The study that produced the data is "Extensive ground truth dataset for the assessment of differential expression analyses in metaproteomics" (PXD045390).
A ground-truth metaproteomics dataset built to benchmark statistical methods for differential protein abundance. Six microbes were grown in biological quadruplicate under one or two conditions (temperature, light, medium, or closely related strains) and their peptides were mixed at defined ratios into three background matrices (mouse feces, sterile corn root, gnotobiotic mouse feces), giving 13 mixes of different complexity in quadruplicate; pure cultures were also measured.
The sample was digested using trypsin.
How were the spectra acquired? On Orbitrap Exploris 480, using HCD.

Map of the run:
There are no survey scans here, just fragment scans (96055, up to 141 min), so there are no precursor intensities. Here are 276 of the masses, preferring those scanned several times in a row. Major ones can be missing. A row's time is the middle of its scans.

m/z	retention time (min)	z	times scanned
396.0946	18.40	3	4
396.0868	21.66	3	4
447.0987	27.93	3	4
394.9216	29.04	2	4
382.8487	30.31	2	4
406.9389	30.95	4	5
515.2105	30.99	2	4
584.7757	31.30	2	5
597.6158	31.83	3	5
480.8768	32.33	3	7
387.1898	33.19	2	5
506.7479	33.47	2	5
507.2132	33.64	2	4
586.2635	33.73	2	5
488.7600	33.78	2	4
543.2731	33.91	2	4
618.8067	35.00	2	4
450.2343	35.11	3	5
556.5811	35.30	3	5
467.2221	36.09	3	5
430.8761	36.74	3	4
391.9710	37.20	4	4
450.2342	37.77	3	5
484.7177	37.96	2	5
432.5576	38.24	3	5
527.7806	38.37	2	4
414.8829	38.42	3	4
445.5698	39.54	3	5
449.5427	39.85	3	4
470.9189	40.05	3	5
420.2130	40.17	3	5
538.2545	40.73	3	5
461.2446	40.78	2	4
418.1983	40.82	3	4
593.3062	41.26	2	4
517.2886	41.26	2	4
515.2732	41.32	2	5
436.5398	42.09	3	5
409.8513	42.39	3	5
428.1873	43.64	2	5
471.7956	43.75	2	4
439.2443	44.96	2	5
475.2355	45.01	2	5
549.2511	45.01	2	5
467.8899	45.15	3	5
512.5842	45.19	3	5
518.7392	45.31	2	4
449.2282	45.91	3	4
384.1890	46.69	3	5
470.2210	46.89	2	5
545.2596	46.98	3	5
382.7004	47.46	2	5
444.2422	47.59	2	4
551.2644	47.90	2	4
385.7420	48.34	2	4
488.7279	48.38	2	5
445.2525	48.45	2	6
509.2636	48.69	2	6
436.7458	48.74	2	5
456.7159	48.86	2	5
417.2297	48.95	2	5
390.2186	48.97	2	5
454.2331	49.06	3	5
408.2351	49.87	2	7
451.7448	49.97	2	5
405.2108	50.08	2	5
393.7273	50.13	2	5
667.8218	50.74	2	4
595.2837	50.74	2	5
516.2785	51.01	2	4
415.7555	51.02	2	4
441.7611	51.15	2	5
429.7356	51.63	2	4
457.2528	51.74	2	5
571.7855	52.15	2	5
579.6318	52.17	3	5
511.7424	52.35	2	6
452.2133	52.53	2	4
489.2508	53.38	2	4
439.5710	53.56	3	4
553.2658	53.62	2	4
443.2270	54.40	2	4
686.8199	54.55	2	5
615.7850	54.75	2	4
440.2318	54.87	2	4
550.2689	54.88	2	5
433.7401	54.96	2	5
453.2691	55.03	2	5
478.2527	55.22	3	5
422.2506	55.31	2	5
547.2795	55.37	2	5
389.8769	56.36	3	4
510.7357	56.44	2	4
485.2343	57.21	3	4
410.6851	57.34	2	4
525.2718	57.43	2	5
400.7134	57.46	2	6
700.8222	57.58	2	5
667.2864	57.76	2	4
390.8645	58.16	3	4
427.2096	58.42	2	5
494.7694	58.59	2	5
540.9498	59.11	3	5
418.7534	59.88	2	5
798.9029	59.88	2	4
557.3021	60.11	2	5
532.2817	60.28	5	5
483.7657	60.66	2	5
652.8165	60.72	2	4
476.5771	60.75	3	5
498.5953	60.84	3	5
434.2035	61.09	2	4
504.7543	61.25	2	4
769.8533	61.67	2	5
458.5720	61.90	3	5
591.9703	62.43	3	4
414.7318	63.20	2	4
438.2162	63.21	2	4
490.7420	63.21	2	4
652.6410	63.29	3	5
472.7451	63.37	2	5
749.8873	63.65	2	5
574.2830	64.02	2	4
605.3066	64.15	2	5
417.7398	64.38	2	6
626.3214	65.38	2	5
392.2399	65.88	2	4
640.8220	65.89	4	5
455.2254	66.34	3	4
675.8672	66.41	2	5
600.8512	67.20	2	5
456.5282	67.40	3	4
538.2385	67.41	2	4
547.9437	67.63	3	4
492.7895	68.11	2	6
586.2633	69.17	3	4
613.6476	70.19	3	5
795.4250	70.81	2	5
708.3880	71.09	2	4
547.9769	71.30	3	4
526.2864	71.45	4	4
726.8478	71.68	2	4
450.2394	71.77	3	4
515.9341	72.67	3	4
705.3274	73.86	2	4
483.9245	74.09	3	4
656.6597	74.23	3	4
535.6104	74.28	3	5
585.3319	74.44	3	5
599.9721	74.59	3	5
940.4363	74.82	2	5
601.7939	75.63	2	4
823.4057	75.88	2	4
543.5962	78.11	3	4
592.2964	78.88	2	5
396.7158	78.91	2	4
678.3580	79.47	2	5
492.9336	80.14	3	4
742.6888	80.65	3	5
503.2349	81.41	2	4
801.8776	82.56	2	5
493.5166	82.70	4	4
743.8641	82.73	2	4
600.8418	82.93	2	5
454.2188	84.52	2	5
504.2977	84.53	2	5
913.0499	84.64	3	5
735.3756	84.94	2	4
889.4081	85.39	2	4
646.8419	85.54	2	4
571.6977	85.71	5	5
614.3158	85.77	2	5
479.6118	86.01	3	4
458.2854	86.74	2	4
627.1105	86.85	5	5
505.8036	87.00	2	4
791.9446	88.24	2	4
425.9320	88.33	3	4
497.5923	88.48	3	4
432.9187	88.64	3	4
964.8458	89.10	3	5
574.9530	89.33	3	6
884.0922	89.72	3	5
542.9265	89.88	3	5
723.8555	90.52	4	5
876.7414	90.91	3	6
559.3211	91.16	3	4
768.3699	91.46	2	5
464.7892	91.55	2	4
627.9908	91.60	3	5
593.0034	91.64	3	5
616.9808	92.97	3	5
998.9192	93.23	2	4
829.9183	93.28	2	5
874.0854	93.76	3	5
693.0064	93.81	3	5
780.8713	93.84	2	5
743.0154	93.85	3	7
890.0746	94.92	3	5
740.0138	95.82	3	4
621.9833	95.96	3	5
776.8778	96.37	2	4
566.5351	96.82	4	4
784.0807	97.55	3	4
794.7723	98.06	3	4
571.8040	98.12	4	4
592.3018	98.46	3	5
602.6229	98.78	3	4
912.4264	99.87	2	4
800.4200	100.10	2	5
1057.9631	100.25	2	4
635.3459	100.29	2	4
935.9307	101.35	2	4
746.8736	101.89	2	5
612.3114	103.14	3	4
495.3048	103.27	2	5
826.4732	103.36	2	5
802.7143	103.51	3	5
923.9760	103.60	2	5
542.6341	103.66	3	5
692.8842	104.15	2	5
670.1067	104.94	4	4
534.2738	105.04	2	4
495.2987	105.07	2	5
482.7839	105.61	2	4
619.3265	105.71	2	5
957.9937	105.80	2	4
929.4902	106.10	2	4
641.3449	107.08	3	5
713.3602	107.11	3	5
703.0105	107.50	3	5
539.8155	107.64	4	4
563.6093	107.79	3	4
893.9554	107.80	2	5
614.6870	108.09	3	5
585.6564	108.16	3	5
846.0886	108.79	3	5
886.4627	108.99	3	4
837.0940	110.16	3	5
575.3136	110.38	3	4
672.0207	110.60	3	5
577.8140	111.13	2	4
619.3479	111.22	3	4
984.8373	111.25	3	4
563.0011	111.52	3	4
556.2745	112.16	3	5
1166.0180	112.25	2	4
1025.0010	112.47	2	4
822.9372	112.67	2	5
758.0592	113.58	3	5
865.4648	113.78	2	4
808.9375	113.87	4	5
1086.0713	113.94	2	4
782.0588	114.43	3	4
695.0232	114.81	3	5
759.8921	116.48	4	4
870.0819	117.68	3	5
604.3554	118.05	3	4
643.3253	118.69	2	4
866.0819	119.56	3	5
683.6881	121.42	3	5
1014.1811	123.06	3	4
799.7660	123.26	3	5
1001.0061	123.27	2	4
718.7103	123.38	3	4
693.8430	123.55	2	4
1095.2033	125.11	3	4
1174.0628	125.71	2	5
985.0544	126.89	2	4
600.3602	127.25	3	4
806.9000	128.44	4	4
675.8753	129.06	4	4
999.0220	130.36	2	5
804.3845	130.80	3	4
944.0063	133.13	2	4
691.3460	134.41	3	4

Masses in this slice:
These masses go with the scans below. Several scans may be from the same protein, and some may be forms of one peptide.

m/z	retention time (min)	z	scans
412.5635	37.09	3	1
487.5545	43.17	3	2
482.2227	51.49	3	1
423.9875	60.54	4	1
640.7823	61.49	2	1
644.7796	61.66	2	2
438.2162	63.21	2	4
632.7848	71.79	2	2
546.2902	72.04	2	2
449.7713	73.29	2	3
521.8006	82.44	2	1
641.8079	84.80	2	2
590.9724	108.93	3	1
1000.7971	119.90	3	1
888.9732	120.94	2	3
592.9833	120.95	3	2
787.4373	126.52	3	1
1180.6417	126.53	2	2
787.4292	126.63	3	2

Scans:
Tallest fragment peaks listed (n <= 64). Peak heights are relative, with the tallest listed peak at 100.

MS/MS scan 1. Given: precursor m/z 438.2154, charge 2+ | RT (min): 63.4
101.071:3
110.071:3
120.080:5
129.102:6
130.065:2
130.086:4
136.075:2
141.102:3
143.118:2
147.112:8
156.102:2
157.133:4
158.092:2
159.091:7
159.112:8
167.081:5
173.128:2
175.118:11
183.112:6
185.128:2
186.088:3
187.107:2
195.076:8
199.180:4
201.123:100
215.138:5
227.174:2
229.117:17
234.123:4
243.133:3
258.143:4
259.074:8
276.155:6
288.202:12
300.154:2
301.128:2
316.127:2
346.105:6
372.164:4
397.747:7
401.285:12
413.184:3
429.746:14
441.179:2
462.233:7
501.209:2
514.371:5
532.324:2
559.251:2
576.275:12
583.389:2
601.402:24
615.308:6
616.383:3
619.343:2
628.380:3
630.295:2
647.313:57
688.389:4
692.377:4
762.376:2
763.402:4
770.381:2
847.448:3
Assignment: DLANWEK (very strong)
Protein: O-succinylhomoserine sulfhydrylase (metZ, Q1MLV5, Rhizobium johnstonii)
Peaks accounted for: y1-H2O at 129.10, y1-NH3 at 130.09, y1 at 147.11, internal LA-CO at 157.13, internal AN-CO at 158.09, imm. W at 159.09, internal LA at 185.13, internal AN at 186.09, a2 at 201.12, b2 at 229.12, y2-H2O at 258.14, y2 at 276.16, b3 at 300.15, internal NW at 301.13, internal WE at 316.13, internal ANW at 372.16, y3 at 462.23, internal ANWE at 501.21, y4-NH3 at 559.25, y4 at 576.28, y5 at 647.31

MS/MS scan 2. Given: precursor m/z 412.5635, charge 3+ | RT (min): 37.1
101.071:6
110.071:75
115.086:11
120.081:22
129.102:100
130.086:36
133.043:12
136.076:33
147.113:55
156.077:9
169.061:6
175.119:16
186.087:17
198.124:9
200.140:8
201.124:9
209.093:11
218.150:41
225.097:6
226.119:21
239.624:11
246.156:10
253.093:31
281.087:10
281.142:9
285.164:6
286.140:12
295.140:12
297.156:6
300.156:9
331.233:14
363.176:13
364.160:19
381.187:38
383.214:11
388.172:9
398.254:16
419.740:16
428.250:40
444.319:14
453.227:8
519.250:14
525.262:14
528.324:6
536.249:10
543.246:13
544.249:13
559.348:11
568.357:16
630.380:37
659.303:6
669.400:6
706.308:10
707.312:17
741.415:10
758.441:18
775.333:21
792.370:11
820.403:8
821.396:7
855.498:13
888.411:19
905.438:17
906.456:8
Assignment: KDHPQADIIAK (very strong)
Protein: O-succinylhomoserine sulfhydrylase (metZ, Q1MLV5, Rhizobium johnstonii)
Peaks accounted for: imm. Q at 101.07, imm. H at 110.07, y1-H2O at 129.10, y1-NH3 at 130.09, y1 at 147.11, y2-H2O at 200.14, y2-NH3 at 201.12, y2 at 218.15, internal DH-CO at 225.10, b2-H2O at 226.12, b4^2 at 239.62, internal DH at 253.09, b5-NH3^2 at 295.14, internal PQA at 297.16, internal ADI at 300.16, y3 at 331.23, b3-H2O at 363.18, b3-NH3 at 364.16, b3 at 381.19, b7-NH3^2 at 388.17, y8-NH3^2 at 419.74, y8^2 at 428.25, y4 at 444.32, b8^2 at 453.23, y5 at 559.35, y6 at 630.38, y7-NH3 at 741.42, y7 at 758.44, b7-NH3 at 775.33, b7 at 792.37, y8 at 855.50, b8-NH3 at 888.41, b8 at 905.44

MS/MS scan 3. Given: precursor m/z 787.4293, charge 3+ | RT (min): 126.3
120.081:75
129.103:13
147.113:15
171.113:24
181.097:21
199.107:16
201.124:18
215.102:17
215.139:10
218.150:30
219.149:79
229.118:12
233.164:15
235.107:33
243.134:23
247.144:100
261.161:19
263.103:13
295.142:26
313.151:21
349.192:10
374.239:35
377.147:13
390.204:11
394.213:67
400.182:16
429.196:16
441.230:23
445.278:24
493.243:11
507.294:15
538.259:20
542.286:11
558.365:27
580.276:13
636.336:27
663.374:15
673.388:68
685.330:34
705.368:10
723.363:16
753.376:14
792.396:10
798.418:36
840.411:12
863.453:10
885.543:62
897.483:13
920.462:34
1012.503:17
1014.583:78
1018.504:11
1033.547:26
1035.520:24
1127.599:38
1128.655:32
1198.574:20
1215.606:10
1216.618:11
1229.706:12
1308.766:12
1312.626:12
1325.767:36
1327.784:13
Assignment: VFFLESPTNPTLEVIDIAGVAK (very strong)
Protein: O-succinylhomoserine sulfhydrylase (metZ, Q1MLV5, Rhizobium johnstonii)
Peaks accounted for: imm. F at 120.08, y1-H2O at 129.10, y1 at 147.11, internal VA at 171.11, internal PT-H2O at 181.10, internal PT at 199.11, y2-NH3 at 201.12, internal TL at 215.14, y2 at 218.15, a2 at 219.15, internal EV at 229.12, internal FL-CO at 233.16, internal LE at 243.13, b2 at 247.14, internal FL at 261.16, internal FF at 295.14, internal PTN at 313.15, y4 at 374.24, internal FLE at 390.20, b3 at 394.21, internal SPTN at 400.18, y5 at 445.28, b4 at 507.29, y6 at 558.37, b5 at 636.34, y7 at 673.39, b6-H2O at 705.37, b6 at 723.36, y9 at 885.54, y10 at 1014.58, b9-NH3 at 1018.50, b9 at 1035.52, b11-H2O at 1215.61, b11-H2O 13C at 1216.62, y13 at 1325.77
Probably co-isolated: DFNADDVIFSFER, charge 2, m/z 787.86; its peaks: b2 at 263.10, b3 at 377.15, y4 at 538.26, y5 at 685.33, y6 at 798.42, y7 at 897.48, y8 at 1012.50, y10 at 1198.57

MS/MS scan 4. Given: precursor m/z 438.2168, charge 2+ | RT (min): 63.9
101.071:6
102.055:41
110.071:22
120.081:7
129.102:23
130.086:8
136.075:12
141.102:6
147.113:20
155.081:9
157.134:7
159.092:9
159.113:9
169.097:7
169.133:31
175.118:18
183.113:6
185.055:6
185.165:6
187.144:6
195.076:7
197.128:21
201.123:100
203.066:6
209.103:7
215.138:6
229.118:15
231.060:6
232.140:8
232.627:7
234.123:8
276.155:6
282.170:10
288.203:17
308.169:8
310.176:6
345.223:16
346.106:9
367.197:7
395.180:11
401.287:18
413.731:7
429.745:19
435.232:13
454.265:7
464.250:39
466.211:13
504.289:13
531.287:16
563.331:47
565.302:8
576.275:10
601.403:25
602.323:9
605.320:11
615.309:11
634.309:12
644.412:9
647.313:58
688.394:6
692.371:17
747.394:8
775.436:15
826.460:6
The same precursor as scan 1 and at about the same time. The peaks in common include that scan's b2, y1, y2, y4 and y5.
Assignment: DLANWEK (strong)
Protein: O-succinylhomoserine sulfhydrylase (metZ, Q1MLV5, Rhizobium johnstonii)
Peaks accounted for: imm. E at 102.06, y1-H2O at 129.10, y1-NH3 at 130.09, y1 at 147.11, imm. W at 159.09, a2 at 201.12, b2 at 229.12, y2 at 276.16, y4 at 576.28, y5 at 647.31

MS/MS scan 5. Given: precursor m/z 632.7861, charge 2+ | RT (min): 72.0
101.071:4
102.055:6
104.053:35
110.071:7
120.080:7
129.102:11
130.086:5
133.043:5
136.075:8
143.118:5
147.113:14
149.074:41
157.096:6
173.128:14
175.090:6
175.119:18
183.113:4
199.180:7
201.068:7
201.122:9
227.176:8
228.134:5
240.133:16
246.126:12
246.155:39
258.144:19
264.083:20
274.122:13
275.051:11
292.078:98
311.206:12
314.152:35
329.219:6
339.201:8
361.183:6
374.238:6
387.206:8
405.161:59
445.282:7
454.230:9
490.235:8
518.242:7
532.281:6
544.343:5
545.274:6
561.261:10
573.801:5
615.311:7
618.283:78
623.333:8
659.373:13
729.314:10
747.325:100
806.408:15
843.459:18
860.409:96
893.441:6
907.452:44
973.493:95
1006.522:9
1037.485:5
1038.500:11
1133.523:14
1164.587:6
Assignment: MC[Carbamidomethyl]LLEGAEDAR (very strong)
Protein: O-succinylhomoserine sulfhydrylase (metZ, Q1MLV5, Rhizobium johnstonii)
Peaks accounted for: imm. E at 102.06, imm. M at 104.05, imm. C(cam) at 133.04, y1 at 175.12, internal LL-CO at 199.18, internal LL at 227.18, internal C[Carbamidomethyl]L-CO at 246.13, y2 at 246.16, a2 at 264.08, internal C[Carbamidomethyl]L at 274.12, b2 at 292.08, y3 at 361.18, internal C[Carbamidomethyl]LL at 387.21, b3 at 405.16, b4 at 518.24, y5 at 561.26, y6 at 618.28, y7-H2O at 729.31, y7 at 747.33, y8 at 860.41, y9 at 973.49, y10 at 1133.52

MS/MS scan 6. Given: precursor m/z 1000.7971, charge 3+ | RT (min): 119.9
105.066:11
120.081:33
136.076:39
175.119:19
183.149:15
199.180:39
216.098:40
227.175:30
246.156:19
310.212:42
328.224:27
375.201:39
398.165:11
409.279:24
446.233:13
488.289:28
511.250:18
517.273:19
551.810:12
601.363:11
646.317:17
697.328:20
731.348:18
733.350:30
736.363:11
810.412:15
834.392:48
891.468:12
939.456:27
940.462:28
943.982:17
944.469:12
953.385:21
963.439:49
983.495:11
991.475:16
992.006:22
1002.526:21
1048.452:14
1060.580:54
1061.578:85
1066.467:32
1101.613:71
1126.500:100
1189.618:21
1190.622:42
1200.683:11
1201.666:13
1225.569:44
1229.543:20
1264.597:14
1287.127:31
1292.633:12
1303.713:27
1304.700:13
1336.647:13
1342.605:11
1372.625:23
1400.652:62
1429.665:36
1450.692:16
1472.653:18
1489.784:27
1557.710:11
Assignment: SQYGETSEAIYLTQGFVYETSEAAEAR (very strong)
Protein: O-succinylhomoserine sulfhydrylase (metZ, Q1MLV5, Rhizobium johnstonii)
Peaks accounted for: imm. F at 120.08, imm. Y at 136.08, y1 at 175.12, b2 at 216.10, y2 at 246.16, y3 at 375.20, y4 at 446.23, y5 at 517.27, y6 at 646.32, y7 at 733.35, y8 at 834.39, b9 at 953.39, y9 at 963.44, b10-H2O at 1048.45, b10 at 1066.47, y10 at 1126.50, y11 at 1225.57, b11 at 1229.54, b12 at 1342.61, y12 at 1372.63, y13 at 1429.67, y14 at 1557.71
Probably co-isolated: LPNGEWLEPQTFIAEVR, charge 2, m/z 1000.02; its peaks: b5 at 511.25, b6 at 697.33, b7 at 810.41, b8 at 939.46, y9 at 1060.58, y10 at 1189.62

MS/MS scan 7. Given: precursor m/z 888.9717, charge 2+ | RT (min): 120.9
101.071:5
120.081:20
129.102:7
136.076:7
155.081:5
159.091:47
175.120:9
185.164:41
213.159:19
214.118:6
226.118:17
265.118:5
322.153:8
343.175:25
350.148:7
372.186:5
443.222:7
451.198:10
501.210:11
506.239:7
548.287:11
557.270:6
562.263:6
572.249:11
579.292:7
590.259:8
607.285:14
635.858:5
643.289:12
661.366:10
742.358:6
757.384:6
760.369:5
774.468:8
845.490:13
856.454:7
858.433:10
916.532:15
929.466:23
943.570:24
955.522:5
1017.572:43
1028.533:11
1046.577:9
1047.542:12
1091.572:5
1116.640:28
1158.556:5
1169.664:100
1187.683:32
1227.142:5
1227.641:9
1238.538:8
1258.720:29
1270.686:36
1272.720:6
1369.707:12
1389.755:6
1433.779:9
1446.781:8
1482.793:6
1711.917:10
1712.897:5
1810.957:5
Assignment: ATASGMAAVTAAILC[Carbamidomethyl]QLK (very strong)
Protein: O-succinylhomoserine sulfhydrylase (metZ, Q1MLV5, Rhizobium johnstonii)
Peaks accounted for: imm. Q at 101.07, y1-H2O at 129.10, b2-H2O at 155.08, b3-H2O at 226.12, b6-H2O at 501.21, y4 at 548.29, a7 at 562.26, b7-H2O at 572.25, b7 at 590.26, b8-H2O at 643.29, y5 at 661.37, b9-H2O at 742.36, b9 at 760.37, y6 at 774.47, y7 at 845.49, y8 at 916.53, y9 at 1017.57, y10 at 1116.64, y11-H2O at 1169.66, y11 at 1187.68, y12 at 1258.72, y13 at 1389.76, y14 at 1446.78

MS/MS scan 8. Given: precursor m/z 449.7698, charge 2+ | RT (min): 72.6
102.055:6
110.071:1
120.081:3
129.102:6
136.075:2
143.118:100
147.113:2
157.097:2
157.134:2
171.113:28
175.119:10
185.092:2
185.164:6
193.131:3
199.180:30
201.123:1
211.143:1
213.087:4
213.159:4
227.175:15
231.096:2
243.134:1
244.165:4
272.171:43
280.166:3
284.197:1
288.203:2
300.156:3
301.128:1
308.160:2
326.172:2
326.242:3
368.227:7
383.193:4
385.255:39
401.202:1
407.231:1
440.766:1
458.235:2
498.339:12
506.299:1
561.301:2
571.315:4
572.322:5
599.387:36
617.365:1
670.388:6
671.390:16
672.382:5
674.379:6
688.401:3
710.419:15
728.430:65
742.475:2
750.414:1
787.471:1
Assignment: GIETLPLR (very strong)
Protein: O-succinylhomoserine sulfhydrylase (metZ, Q1MLV5, Rhizobium johnstonii)
Peaks accounted for: imm. E at 102.06, a2 at 143.12, b2 at 171.11, y1 at 175.12, internal LP at 211.14, internal ET-H2O at 213.09, internal ET at 231.10, internal IE at 243.13, y2 at 288.20, b3 at 300.16, y3-NH3 at 368.23, b4-H2O at 383.19, y3 at 385.26, b4 at 401.20, parent-H2O^2 at 440.77, y4 at 498.34, y5 at 599.39, y6-H2O at 710.42, y6 at 728.43
Probably co-isolated: LIVIADPR, charge 2, m/z 448.78; its peaks: b2 at 227.18, y2 at 272.17, b3 at 326.24, y4 at 458.24, y5 at 571.32, y6 at 670.39

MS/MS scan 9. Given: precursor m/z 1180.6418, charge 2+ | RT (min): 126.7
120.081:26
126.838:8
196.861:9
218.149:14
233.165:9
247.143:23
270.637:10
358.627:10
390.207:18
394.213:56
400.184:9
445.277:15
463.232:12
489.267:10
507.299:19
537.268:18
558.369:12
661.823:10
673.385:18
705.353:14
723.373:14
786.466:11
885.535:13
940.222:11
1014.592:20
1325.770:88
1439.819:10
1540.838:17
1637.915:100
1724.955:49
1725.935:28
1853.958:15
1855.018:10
The same neutral mass as scan 3, at another charge and at about the same time. The peaks in common include that scan's b6, y2, y5, y6, y7, y9, y10 and y13.
Assignment: VFFLESPTNPTLEVIDIAGVAK (very strong)
Protein: O-succinylhomoserine sulfhydrylase (metZ, Q1MLV5, Rhizobium johnstonii)
Peaks accounted for: imm. F at 120.08, y2 at 218.15, b2 at 247.14, b3 at 394.21, internal SPTN at 400.18, y5 at 445.28, b4 at 507.30, internal FFLE at 537.27, y6 at 558.37, y7 at 673.39, b6-H2O at 705.35, b6 at 723.37, y8 at 786.47, y9 at 885.54, y10 at 1014.59, y13 at 1325.77, y14 at 1439.82, y15 at 1540.84, y16 at 1637.92, y17 at 1724.96, y18 at 1853.96

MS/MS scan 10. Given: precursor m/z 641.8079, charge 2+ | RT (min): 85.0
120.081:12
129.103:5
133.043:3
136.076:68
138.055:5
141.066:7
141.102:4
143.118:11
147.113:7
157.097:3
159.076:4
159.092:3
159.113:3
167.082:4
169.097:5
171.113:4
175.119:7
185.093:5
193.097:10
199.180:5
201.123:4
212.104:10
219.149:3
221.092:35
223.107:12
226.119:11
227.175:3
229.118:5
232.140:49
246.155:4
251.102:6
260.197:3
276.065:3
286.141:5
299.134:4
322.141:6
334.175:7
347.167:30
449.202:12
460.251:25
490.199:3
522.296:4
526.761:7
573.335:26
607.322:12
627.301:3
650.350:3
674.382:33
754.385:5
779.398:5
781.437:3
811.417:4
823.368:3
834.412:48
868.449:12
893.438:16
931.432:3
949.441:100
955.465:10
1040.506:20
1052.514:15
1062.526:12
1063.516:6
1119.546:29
Assignment: YGIDC[Carbamidomethyl]TLIDGR (very strong)
Protein: O-succinylhomoserine sulfhydrylase (metZ, Q1MLV5, Rhizobium johnstonii)
Peaks accounted for: imm. C(cam) at 133.04, imm. Y at 136.08, internal GI-CO at 143.12, internal GI at 171.11, y1 at 175.12, a2 at 193.10, internal LI-CO at 199.18, internal ID-CO at 201.12, b2 at 221.09, internal LI at 227.18, internal ID at 229.12, y2 at 232.14, internal DC[Carbamidomethyl] at 276.07, internal GID at 286.14, b3 at 334.18, y3 at 347.17, b4 at 449.20, y4 at 460.25, internal IDC[Carbamidomethyl]T at 490.20, y5 at 573.34, y6 at 674.38, b7 at 823.37, y7 at 834.41, y8-H2O at 931.43, y8 at 949.44, y9 at 1062.53, y10 at 1119.55

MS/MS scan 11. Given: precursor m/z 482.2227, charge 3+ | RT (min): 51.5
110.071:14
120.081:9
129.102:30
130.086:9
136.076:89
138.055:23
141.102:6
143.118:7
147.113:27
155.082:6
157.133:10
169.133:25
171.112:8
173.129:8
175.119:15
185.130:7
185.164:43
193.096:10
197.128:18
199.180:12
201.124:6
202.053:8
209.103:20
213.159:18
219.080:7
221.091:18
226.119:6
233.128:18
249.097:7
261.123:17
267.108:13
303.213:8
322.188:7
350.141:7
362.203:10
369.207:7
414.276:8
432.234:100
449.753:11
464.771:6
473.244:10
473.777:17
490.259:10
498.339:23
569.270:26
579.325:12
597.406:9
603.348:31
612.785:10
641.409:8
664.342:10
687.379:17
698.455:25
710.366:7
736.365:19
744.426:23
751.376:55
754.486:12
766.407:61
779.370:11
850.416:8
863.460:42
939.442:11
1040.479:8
Assignment: YGSPTNDMFEKR (very strong)
Protein: O-succinylhomoserine sulfhydrylase (metZ, Q1MLV5, Rhizobium johnstonii)
Peaks accounted for: imm. F at 120.08, imm. Y at 136.08, y1 at 175.12, a2 at 193.10, b2 at 221.09, y2 at 303.21, y9^2 at 569.27, y4 at 579.33, y10^2 at 612.79, y5 at 710.37, y7 at 939.44, y8 at 1040.48
Probably co-isolated: VPYLQTNK, charge 2, m/z 481.77; its peaks: y1 at 147.11, b2 at 197.13, y3 at 362.20, y4 at 490.26, y5 at 603.35, y6 at 766.41, y7 at 863.46

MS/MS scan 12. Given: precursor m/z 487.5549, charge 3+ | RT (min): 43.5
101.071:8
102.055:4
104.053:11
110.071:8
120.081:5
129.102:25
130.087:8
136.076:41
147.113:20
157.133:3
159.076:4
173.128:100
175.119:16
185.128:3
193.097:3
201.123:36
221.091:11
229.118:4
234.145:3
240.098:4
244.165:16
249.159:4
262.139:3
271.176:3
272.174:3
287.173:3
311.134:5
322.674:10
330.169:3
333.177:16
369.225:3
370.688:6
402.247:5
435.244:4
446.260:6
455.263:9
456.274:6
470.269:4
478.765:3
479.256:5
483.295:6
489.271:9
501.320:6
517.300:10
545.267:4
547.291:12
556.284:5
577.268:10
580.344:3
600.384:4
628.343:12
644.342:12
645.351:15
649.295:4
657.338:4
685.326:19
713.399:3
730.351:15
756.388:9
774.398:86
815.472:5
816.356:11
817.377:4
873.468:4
Against scan 11, the neutral mass is about 16.00 Da heavier. Recurring here: scan 11's b2 and y1. Shifted by that mass, divided by the ion's charge: scan 11's y9^2 to 577.27.
Assignment: YGSPTNDM[Oxidation]FEKR (strong)
Protein: O-succinylhomoserine sulfhydrylase (metZ, Q1MLV5, Rhizobium johnstonii)
Peaks accounted for: imm. E at 102.06, imm. M at 104.05, imm. F at 120.08, imm. Y at 136.08, y1 at 175.12, a2 at 193.10, b2 at 221.09, y9-CH4SO^2 at 545.27, y9^2 at 577.27, y11^2 at 649.30
Probably co-isolated: TVEQAIADK, charge 2, m/z 487.76; its peaks: y1 at 147.11, b2 at 201.12, y2 at 262.14, b3 at 330.17, y3 at 333.18, y4 at 446.26, y5 at 517.30, y7 at 774.40, y8 at 873.47

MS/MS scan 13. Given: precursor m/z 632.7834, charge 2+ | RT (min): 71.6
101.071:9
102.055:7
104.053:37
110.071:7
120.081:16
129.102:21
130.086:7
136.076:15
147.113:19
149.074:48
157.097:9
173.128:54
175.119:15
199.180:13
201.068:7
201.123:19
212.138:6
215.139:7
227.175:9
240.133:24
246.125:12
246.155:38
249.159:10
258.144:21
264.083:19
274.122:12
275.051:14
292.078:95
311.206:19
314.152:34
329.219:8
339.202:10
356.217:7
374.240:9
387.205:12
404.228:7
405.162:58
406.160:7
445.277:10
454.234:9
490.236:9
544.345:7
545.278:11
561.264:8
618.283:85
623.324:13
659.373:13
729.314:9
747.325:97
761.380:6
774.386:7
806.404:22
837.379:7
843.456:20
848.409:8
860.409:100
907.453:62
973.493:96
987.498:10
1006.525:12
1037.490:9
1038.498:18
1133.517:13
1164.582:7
Same precursor as scan 5 and at about the same time. The peaks in common include that scan's y1, y2, y5, y6, y7, y8, y9 and y10.
Assignment: MC[Carbamidomethyl]LLEGAEDAR (very strong)
Protein: O-succinylhomoserine sulfhydrylase (metZ, Q1MLV5, Rhizobium johnstonii)
Peaks accounted for: imm. E at 102.06, imm. M at 104.05, y1 at 175.12, internal LL-CO at 199.18, internal LL at 227.18, internal C[Carbamidomethyl]L-CO at 246.13, y2 at 246.16, a2 at 264.08, internal C[Carbamidomethyl]L at 274.12, b2 at 292.08, internal LLE at 356.22, internal C[Carbamidomethyl]LL at 387.21, b3 at 405.16, y5 at 561.26, y6 at 618.28, y7-H2O at 729.31, y7 at 747.33, y8 at 860.41, y9 at 973.49, y10 at 1133.52
Probably co-isolated: VGTVTM[Oxidation]DVAGAVK, charge 2, m/z 632.33; its peaks: y1 at 147.11, b2 at 157.10, b3 at 258.14, y4 at 374.24, y5 at 445.28, y6 at 544.35, y7 at 659.37, y8 at 806.40, y9 at 907.45, y10 at 1006.53, y12 at 1164.58

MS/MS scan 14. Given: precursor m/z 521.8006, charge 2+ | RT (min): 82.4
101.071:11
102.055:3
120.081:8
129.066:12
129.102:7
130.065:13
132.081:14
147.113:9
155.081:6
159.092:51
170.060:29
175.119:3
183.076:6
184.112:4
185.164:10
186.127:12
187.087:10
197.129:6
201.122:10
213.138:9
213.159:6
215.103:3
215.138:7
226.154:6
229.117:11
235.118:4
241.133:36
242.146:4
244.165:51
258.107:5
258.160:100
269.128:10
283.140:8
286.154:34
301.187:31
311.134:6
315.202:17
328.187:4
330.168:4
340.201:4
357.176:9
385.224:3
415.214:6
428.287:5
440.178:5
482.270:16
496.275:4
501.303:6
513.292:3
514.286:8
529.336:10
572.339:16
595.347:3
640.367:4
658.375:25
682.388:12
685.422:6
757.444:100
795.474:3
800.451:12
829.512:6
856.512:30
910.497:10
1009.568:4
Assignment: WVVETLAPK (very strong)
Protein: O-succinylhomoserine sulfhydrylase (metZ, Q1MLV5, Rhizobium johnstonii)
Peaks accounted for: imm. E at 102.06, y1-H2O at 129.10, y1 at 147.11, imm. W at 159.09, internal TL-H2O at 197.13, internal VE-CO at 201.12, internal TL at 215.14, y2-H2O at 226.15, internal VE at 229.12, y2 at 244.17, a2 at 258.16, b2 at 286.15, y3 at 315.20, internal VVE at 328.19, internal VET at 330.17, b3 at 385.22, y4 at 428.29, y5 at 529.34, y6-H2O at 640.37, y6 at 658.38, y7 at 757.44, y8 at 856.51
Probably co-isolated: GALDIASLPGK, charge 2, m/z 521.30; its peaks: b2 at 129.07, y3 at 301.19, b4 at 357.18, y5 at 501.30, y6 at 572.34, y7 at 685.42, y8 at 800.45

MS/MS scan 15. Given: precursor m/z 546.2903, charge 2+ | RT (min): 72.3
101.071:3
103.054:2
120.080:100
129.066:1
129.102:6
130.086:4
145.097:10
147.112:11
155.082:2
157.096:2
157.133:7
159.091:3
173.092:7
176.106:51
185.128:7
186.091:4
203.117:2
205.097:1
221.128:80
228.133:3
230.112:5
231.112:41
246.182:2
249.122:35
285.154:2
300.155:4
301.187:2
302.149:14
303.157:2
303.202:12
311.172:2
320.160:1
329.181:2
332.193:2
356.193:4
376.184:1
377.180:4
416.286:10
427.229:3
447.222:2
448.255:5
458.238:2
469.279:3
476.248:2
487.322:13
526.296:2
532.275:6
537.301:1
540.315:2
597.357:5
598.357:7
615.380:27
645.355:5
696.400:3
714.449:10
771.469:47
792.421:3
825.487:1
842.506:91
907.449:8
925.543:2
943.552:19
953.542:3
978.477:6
Assignment: IADFLAEQGK (very strong)
Protein: O-succinylhomoserine sulfhydrylase (metZ, Q1MLV5, Rhizobium johnstonii)
Peaks accounted for: imm. Q at 101.07, imm. F at 120.08, y1-H2O at 129.10, y1-NH3 at 130.09, y1 at 147.11, a2 at 157.13, b2 at 185.13, b3 at 300.16, y3 at 332.19, internal DFL at 376.18, b4 at 447.22, y5 at 532.28, y6 at 645.36, y7 at 792.42, y8 at 907.45, y9 at 978.48
Probably co-isolated: FTAGVQALGVK, charge 2, m/z 545.82; its peaks: y2 at 246.18, b2 at 249.12, y3 at 303.20, b3 at 320.16, b4 at 377.18, y4 at 416.29, b5 at 476.25, y5 at 487.32, y6 at 615.38, y7 at 714.45, y8 at 771.47, y9 at 842.51, y10 at 943.55

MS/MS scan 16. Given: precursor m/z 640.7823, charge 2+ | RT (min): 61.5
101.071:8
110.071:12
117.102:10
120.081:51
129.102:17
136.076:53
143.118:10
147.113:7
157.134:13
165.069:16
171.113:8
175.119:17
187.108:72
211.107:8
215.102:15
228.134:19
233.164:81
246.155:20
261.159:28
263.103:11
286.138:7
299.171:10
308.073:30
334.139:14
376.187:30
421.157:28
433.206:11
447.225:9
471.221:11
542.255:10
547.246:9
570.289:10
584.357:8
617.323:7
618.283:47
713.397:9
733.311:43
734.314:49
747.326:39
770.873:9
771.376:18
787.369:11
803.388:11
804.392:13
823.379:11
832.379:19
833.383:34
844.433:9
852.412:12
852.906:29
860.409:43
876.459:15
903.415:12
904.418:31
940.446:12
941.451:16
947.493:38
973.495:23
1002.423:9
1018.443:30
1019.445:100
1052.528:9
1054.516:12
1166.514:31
Compared with scan 5, this peptide measures about 15.99 Da heavier. Recurring here: that scan's y1, y2, y6, y7, y8 and y9. Shifted by that mass: scan 5's b2 to 308.07, b3 to 421.16.
Assignment: M[Oxidation]C[Carbamidomethyl]LLEGAEDAR (very strong)
Protein: O-succinylhomoserine sulfhydrylase (metZ, Q1MLV5, Rhizobium johnstonii)
Peaks accounted for: y1 at 175.12, y2 at 246.16, b2 at 308.07, b3 at 421.16, y6 at 618.28, y7 at 747.33, y8 at 860.41, y9 at 973.50
Probably co-isolated: IFDAVDANNDGK, charge 2, m/z 639.80; its peaks: y1 at 147.11, b2 at 261.16, b3 at 376.19, y4 at 433.21, b4 at 447.23, y5 at 547.25, y7 at 733.31, y8 at 832.38, y9 at 903.42, y10 at 1018.44

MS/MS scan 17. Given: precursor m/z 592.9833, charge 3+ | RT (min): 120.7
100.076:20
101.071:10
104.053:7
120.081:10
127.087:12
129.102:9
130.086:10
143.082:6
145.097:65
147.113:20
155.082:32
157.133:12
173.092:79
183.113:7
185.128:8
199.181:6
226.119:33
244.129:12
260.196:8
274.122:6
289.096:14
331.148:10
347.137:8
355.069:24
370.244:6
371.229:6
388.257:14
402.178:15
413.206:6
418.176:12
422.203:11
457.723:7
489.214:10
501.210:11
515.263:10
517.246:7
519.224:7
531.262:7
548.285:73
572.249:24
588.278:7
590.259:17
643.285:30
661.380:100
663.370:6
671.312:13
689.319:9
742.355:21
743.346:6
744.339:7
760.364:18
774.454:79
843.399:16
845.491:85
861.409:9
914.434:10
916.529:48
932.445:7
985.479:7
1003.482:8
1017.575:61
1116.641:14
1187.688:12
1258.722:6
The same neutral mass as scan 7, at another charge and at about the same time. The peaks in common include scan 7's y4, y6, y7, y8, y9, y10, y11 and y12.
Assignment: ATASGMAAVTAAILC[Carbamidomethyl]QLK (very strong)
Protein: O-succinylhomoserine sulfhydrylase (metZ, Q1MLV5, Rhizobium johnstonii)
Peaks accounted for: imm. Q at 101.07, imm. M at 104.05, y1-H2O at 129.10, y1-NH3 at 130.09, internal AA at 143.08, a2 at 145.10, y1 at 147.11, b2-H2O at 155.08, internal AI-CO at 157.13, b2 at 173.09, internal AI at 185.13, b3-H2O at 226.12, b3 at 244.13, y2 at 260.20, internal LC[Carbamidomethyl] at 274.12, internal C[Carbamidomethyl]Q at 289.10, internal ASGM at 347.14, y3-H2O at 370.24, y3-NH3 at 371.23, y3 at 388.26, internal LC[Carbamidomethyl]Q at 402.18, b6-H2O at 501.21, internal ILC[Carbamidomethyl]Q at 515.26, b6 at 519.22, y4-NH3 at 531.26, y4 at 548.29, b7-H2O at 572.25, b7 at 590.26, b8-H2O at 643.29, b9-H2O at 742.36, b9 at 760.36, y6 at 774.45, b10-H2O at 843.40, y7 at 845.49, b10 at 861.41, b11-H2O at 914.43, y8 at 916.53, b11 at 932.45, b12-H2O at 985.48, b12 at 1003.48, y9 at 1017.58, y10 at 1116.64, y11 at 1187.69, y12 at 1258.72

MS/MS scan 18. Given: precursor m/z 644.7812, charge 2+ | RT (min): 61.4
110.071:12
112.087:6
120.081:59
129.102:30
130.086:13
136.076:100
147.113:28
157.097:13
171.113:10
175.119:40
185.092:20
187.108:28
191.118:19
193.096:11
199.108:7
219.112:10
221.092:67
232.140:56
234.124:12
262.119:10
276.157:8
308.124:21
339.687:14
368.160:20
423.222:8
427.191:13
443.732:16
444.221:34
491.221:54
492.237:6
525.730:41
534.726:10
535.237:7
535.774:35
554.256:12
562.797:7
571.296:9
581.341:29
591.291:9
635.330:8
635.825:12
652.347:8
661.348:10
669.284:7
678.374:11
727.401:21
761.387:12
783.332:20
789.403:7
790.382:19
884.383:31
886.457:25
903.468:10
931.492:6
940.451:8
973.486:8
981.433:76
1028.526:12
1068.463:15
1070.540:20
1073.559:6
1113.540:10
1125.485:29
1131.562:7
Against scan 11, this peptide measures about 156.10 Da lighter. The peaks in common include scan 11's b2. Shifted by that mass, divided by the ion's charge: scan 11's y2 to 147.11 (y1 here), y4 to 423.22 (y3 here), y7 to 783.33 (y6 here), y8 to 884.38 (y7 here), y9^2 to 491.22 (y8^2 here).
Assignment: YGSPTNDMFEK (very strong)
Protein: O-succinylhomoserine sulfhydrylase (metZ, Q1MLV5, Rhizobium johnstonii)
Peaks accounted for: imm. F at 120.08, y1-H2O at 129.10, y1-NH3 at 130.09, imm. Y at 136.08, y1 at 147.11, internal SP-CO at 157.10, internal PT-CO at 171.11, internal SP at 185.09, a2 at 193.10, internal PT at 199.11, b2 at 221.09, y2 at 276.16, b3 at 308.12, y3 at 423.22, y8^2 at 491.22, y9-H2O^2 at 525.73, y5 at 669.28, y6 at 783.33, y7 at 884.38, y8 at 981.43, y9 at 1068.46, y10 at 1125.49

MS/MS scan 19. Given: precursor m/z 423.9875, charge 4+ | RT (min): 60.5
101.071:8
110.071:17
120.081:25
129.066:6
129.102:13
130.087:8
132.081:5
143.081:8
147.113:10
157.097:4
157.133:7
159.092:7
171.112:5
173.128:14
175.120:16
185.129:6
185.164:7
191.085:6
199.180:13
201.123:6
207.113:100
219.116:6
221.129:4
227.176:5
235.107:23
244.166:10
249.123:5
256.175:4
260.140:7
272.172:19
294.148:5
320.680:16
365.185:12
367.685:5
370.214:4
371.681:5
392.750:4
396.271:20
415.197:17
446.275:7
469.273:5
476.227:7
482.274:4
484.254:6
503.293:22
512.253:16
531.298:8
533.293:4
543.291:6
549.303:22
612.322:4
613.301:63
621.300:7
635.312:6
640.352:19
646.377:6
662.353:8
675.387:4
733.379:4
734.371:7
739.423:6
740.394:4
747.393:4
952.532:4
Assignment: TWRPATQLVHGGTLR (very strong)
Protein: O-succinylhomoserine sulfhydrylase (metZ, Q1MLV5, Rhizobium johnstonii)
Peaks accounted for: imm. Q at 101.07, imm. H at 110.07, imm. W at 159.09, y1 at 175.12, a2 at 260.14, y6^2 at 320.68, y7^2 at 370.21, y4 at 446.28, y13^3 at 469.27, y9-NH3^2 at 482.27, y5 at 503.29, y14^3 at 531.30, b5 at 612.32, y6 at 640.35, y7 at 739.42

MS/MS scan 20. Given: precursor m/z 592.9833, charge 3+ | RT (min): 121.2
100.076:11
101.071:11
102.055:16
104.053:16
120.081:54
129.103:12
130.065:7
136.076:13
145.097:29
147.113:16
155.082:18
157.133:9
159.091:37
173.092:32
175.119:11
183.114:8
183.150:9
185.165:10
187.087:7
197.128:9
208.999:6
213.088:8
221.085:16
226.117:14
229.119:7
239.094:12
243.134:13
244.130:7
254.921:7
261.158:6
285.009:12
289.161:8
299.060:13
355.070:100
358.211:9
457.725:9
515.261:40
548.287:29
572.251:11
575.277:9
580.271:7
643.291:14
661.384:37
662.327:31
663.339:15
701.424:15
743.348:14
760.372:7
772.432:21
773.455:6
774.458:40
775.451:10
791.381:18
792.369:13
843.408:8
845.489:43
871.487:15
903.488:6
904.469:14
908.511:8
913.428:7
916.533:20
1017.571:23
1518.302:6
The same precursor as scan 17 and at about the same time. Recurring here: scan 17's b3, b9, y1, y4, y6, y7, y8 and y9.
Assignment: ATASGMAAVTAAILC[Carbamidomethyl]QLK (strong)
Protein: O-succinylhomoserine sulfhydrylase (metZ, Q1MLV5, Rhizobium johnstonii)
Peaks accounted for: imm. Q at 101.07, imm. M at 104.05, y1-H2O at 129.10, a2 at 145.10, y1 at 147.11, b2-H2O at 155.08, b2 at 173.09, b3-H2O at 226.12, b3 at 244.13, y4 at 548.29, b7-H2O at 572.25, b8-H2O at 643.29, b9 at 760.37, y6 at 774.46, b10-H2O at 843.41, y7 at 845.49, y8 at 916.53, y9 at 1017.57

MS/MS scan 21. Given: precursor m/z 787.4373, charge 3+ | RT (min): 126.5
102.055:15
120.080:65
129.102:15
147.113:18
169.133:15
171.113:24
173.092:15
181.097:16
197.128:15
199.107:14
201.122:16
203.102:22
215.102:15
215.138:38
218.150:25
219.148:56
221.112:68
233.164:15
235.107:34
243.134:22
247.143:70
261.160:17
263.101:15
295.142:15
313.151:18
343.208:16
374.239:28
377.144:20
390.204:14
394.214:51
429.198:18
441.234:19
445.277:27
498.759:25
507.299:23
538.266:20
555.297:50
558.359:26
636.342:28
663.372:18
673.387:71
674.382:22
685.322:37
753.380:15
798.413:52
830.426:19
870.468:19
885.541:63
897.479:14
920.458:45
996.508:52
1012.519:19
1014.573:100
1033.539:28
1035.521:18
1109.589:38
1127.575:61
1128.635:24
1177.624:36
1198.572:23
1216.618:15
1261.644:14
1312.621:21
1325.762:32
The same neutral mass as scan 9, at another charge and at about the same time. The peaks in common include that scan's b4, y2, y5, y6, y7, y9, y10 and y13.
Assignment: VFFLESPTNPTLEVIDIAGVAK (strong)
Protein: O-succinylhomoserine sulfhydrylase (metZ, Q1MLV5, Rhizobium johnstonii)
Peaks accounted for: imm. E at 102.06, imm. F at 120.08, y1-H2O at 129.10, y1 at 147.11, y2-NH3 at 201.12, y2 at 218.15, a2 at 219.15, b2 at 247.14, internal PTN-H2O at 295.14, internal PTN at 313.15, y4 at 374.24, internal FLE at 390.20, b3 at 394.21, internal PTLE at 441.23, y5 at 445.28, b4 at 507.30, y6 at 558.36, b5 at 636.34, y7 at 673.39, y9 at 885.54, y10 at 1014.57, b9 at 1035.52, y13 at 1325.76
Probably co-isolated: DFNADDVIFSFER, charge 2, m/z 787.86; its peaks: b2 at 263.10, b3 at 377.14, y6 at 798.41, y7 at 897.48, y10 at 1198.57, y11 at 1312.62

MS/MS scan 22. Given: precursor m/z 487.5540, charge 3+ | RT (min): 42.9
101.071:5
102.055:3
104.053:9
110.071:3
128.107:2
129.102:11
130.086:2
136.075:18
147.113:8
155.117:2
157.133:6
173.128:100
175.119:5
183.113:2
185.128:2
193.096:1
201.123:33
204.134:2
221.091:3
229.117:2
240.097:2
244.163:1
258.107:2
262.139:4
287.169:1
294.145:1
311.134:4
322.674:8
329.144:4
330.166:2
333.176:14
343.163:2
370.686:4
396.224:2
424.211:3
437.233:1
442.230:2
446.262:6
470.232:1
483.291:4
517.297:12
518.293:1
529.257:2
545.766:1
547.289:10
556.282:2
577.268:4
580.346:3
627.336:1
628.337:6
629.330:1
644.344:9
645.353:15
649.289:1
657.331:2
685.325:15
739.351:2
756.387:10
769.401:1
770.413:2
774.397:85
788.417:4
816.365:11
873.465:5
Same precursor as scan 12. Recurring here: scan 12's b2, y1, y9^2 and y11^2.
Assignment: YGSPTNDM[Oxidation]FEKR (strong)
Protein: O-succinylhomoserine sulfhydrylase (metZ, Q1MLV5, Rhizobium johnstonii)
Peaks accounted for: imm. E at 102.06, imm. M at 104.05, imm. Y at 136.08, y1 at 175.12, a2 at 193.10, b2 at 221.09, y9^2 at 577.27, y11^2 at 649.29
Probably co-isolated: TVEQAIADK, charge 2, m/z 487.76; its peaks: y1 at 147.11, b2 at 201.12, y2 at 262.14, b3 at 330.17, y3 at 333.18, y4 at 446.26, y5 at 517.30, y6 at 645.35, y7 at 774.40, y8 at 873.47

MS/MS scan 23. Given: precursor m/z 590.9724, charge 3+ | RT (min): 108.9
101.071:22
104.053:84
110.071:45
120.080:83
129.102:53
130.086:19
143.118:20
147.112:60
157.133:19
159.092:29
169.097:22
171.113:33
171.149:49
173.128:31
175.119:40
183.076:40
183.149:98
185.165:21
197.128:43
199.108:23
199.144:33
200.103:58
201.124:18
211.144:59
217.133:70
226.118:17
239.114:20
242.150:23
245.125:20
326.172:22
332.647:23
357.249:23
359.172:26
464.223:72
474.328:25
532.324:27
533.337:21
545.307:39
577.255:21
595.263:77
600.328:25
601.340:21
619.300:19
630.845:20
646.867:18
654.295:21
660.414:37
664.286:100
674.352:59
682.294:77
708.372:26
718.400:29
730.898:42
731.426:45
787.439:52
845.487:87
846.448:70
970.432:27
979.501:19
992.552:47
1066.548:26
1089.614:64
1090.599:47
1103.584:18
Assignment: HTGPAMSPFNAWTLLK (very strong)
Protein: O-succinylhomoserine sulfhydrylase (metZ, Q1MLV5, Rhizobium johnstonii)
Peaks accounted for: imm. M at 104.05, imm. H at 110.07, imm. F at 120.08, y1-H2O at 129.10, y1-NH3 at 130.09, y1 at 147.11, imm. W at 159.09, internal PA at 169.10, internal PF-CO at 217.13, internal GPA at 226.12, b2 at 239.11, internal PF at 245.13, b7-H2O^2 at 332.65, internal PFN at 359.17, b5 at 464.22, y4 at 474.33, y9^2 at 545.31, b6-H2O at 577.26, b6 at 595.26, y5 at 660.41, b7-H2O at 664.29, b7 at 682.29, y7 at 845.49, y8 at 992.55, y9 at 1089.61

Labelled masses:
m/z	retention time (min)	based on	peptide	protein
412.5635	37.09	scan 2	KDHPQADIIAK	metZ
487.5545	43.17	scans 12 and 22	YGSPTNDM[Oxidation]FEKR	metZ
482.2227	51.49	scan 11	YGSPTNDMFEKR	metZ
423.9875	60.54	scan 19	TWRPATQLVHGGTLR	metZ
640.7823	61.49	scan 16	M[Oxidation]C[Carbamidomethyl]LLEGAEDAR	metZ
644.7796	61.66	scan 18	YGSPTNDMFEK	metZ
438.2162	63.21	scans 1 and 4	DLANWEK	metZ
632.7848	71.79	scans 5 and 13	MC[Carbamidomethyl]LLEGAEDAR	metZ
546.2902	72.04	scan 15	IADFLAEQGK	metZ
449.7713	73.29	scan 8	GIETLPLR	metZ
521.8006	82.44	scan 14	WVVETLAPK	metZ
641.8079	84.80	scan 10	YGIDC[Carbamidomethyl]TLIDGR	metZ
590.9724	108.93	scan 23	HTGPAMSPFNAWTLLK	metZ
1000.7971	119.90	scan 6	SQYGETSEAIYLTQGFVYETSEAAEAR	metZ
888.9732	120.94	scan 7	ATASGMAAVTAAILC[Carbamidomethyl]QLK	metZ
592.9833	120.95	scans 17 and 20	ATASGMAAVTAAILC[Carbamidomethyl]QLK	metZ
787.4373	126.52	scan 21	VFFLESPTNPTLEVIDIAGVAK	metZ
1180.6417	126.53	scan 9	VFFLESPTNPTLEVIDIAGVAK	metZ
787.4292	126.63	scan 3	VFFLESPTNPTLEVIDIAGVAK	metZ

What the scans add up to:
- Scans 1, 2, 3, 4, 5, 6, 7, 8, 9, 10, 11, 12, 13, 14, 15, 16, 17, 18, 19, 20, 21, 22 and 23: 14 peptides of O-succinylhomoserine sulfhydrylase (metZ, Q1MLV5, Rhizobium johnstonii). These scans cover residues 4-45, 58-98, 115-141, 149-170, 237-260, 271-280 and 290-300 of its 394 residues.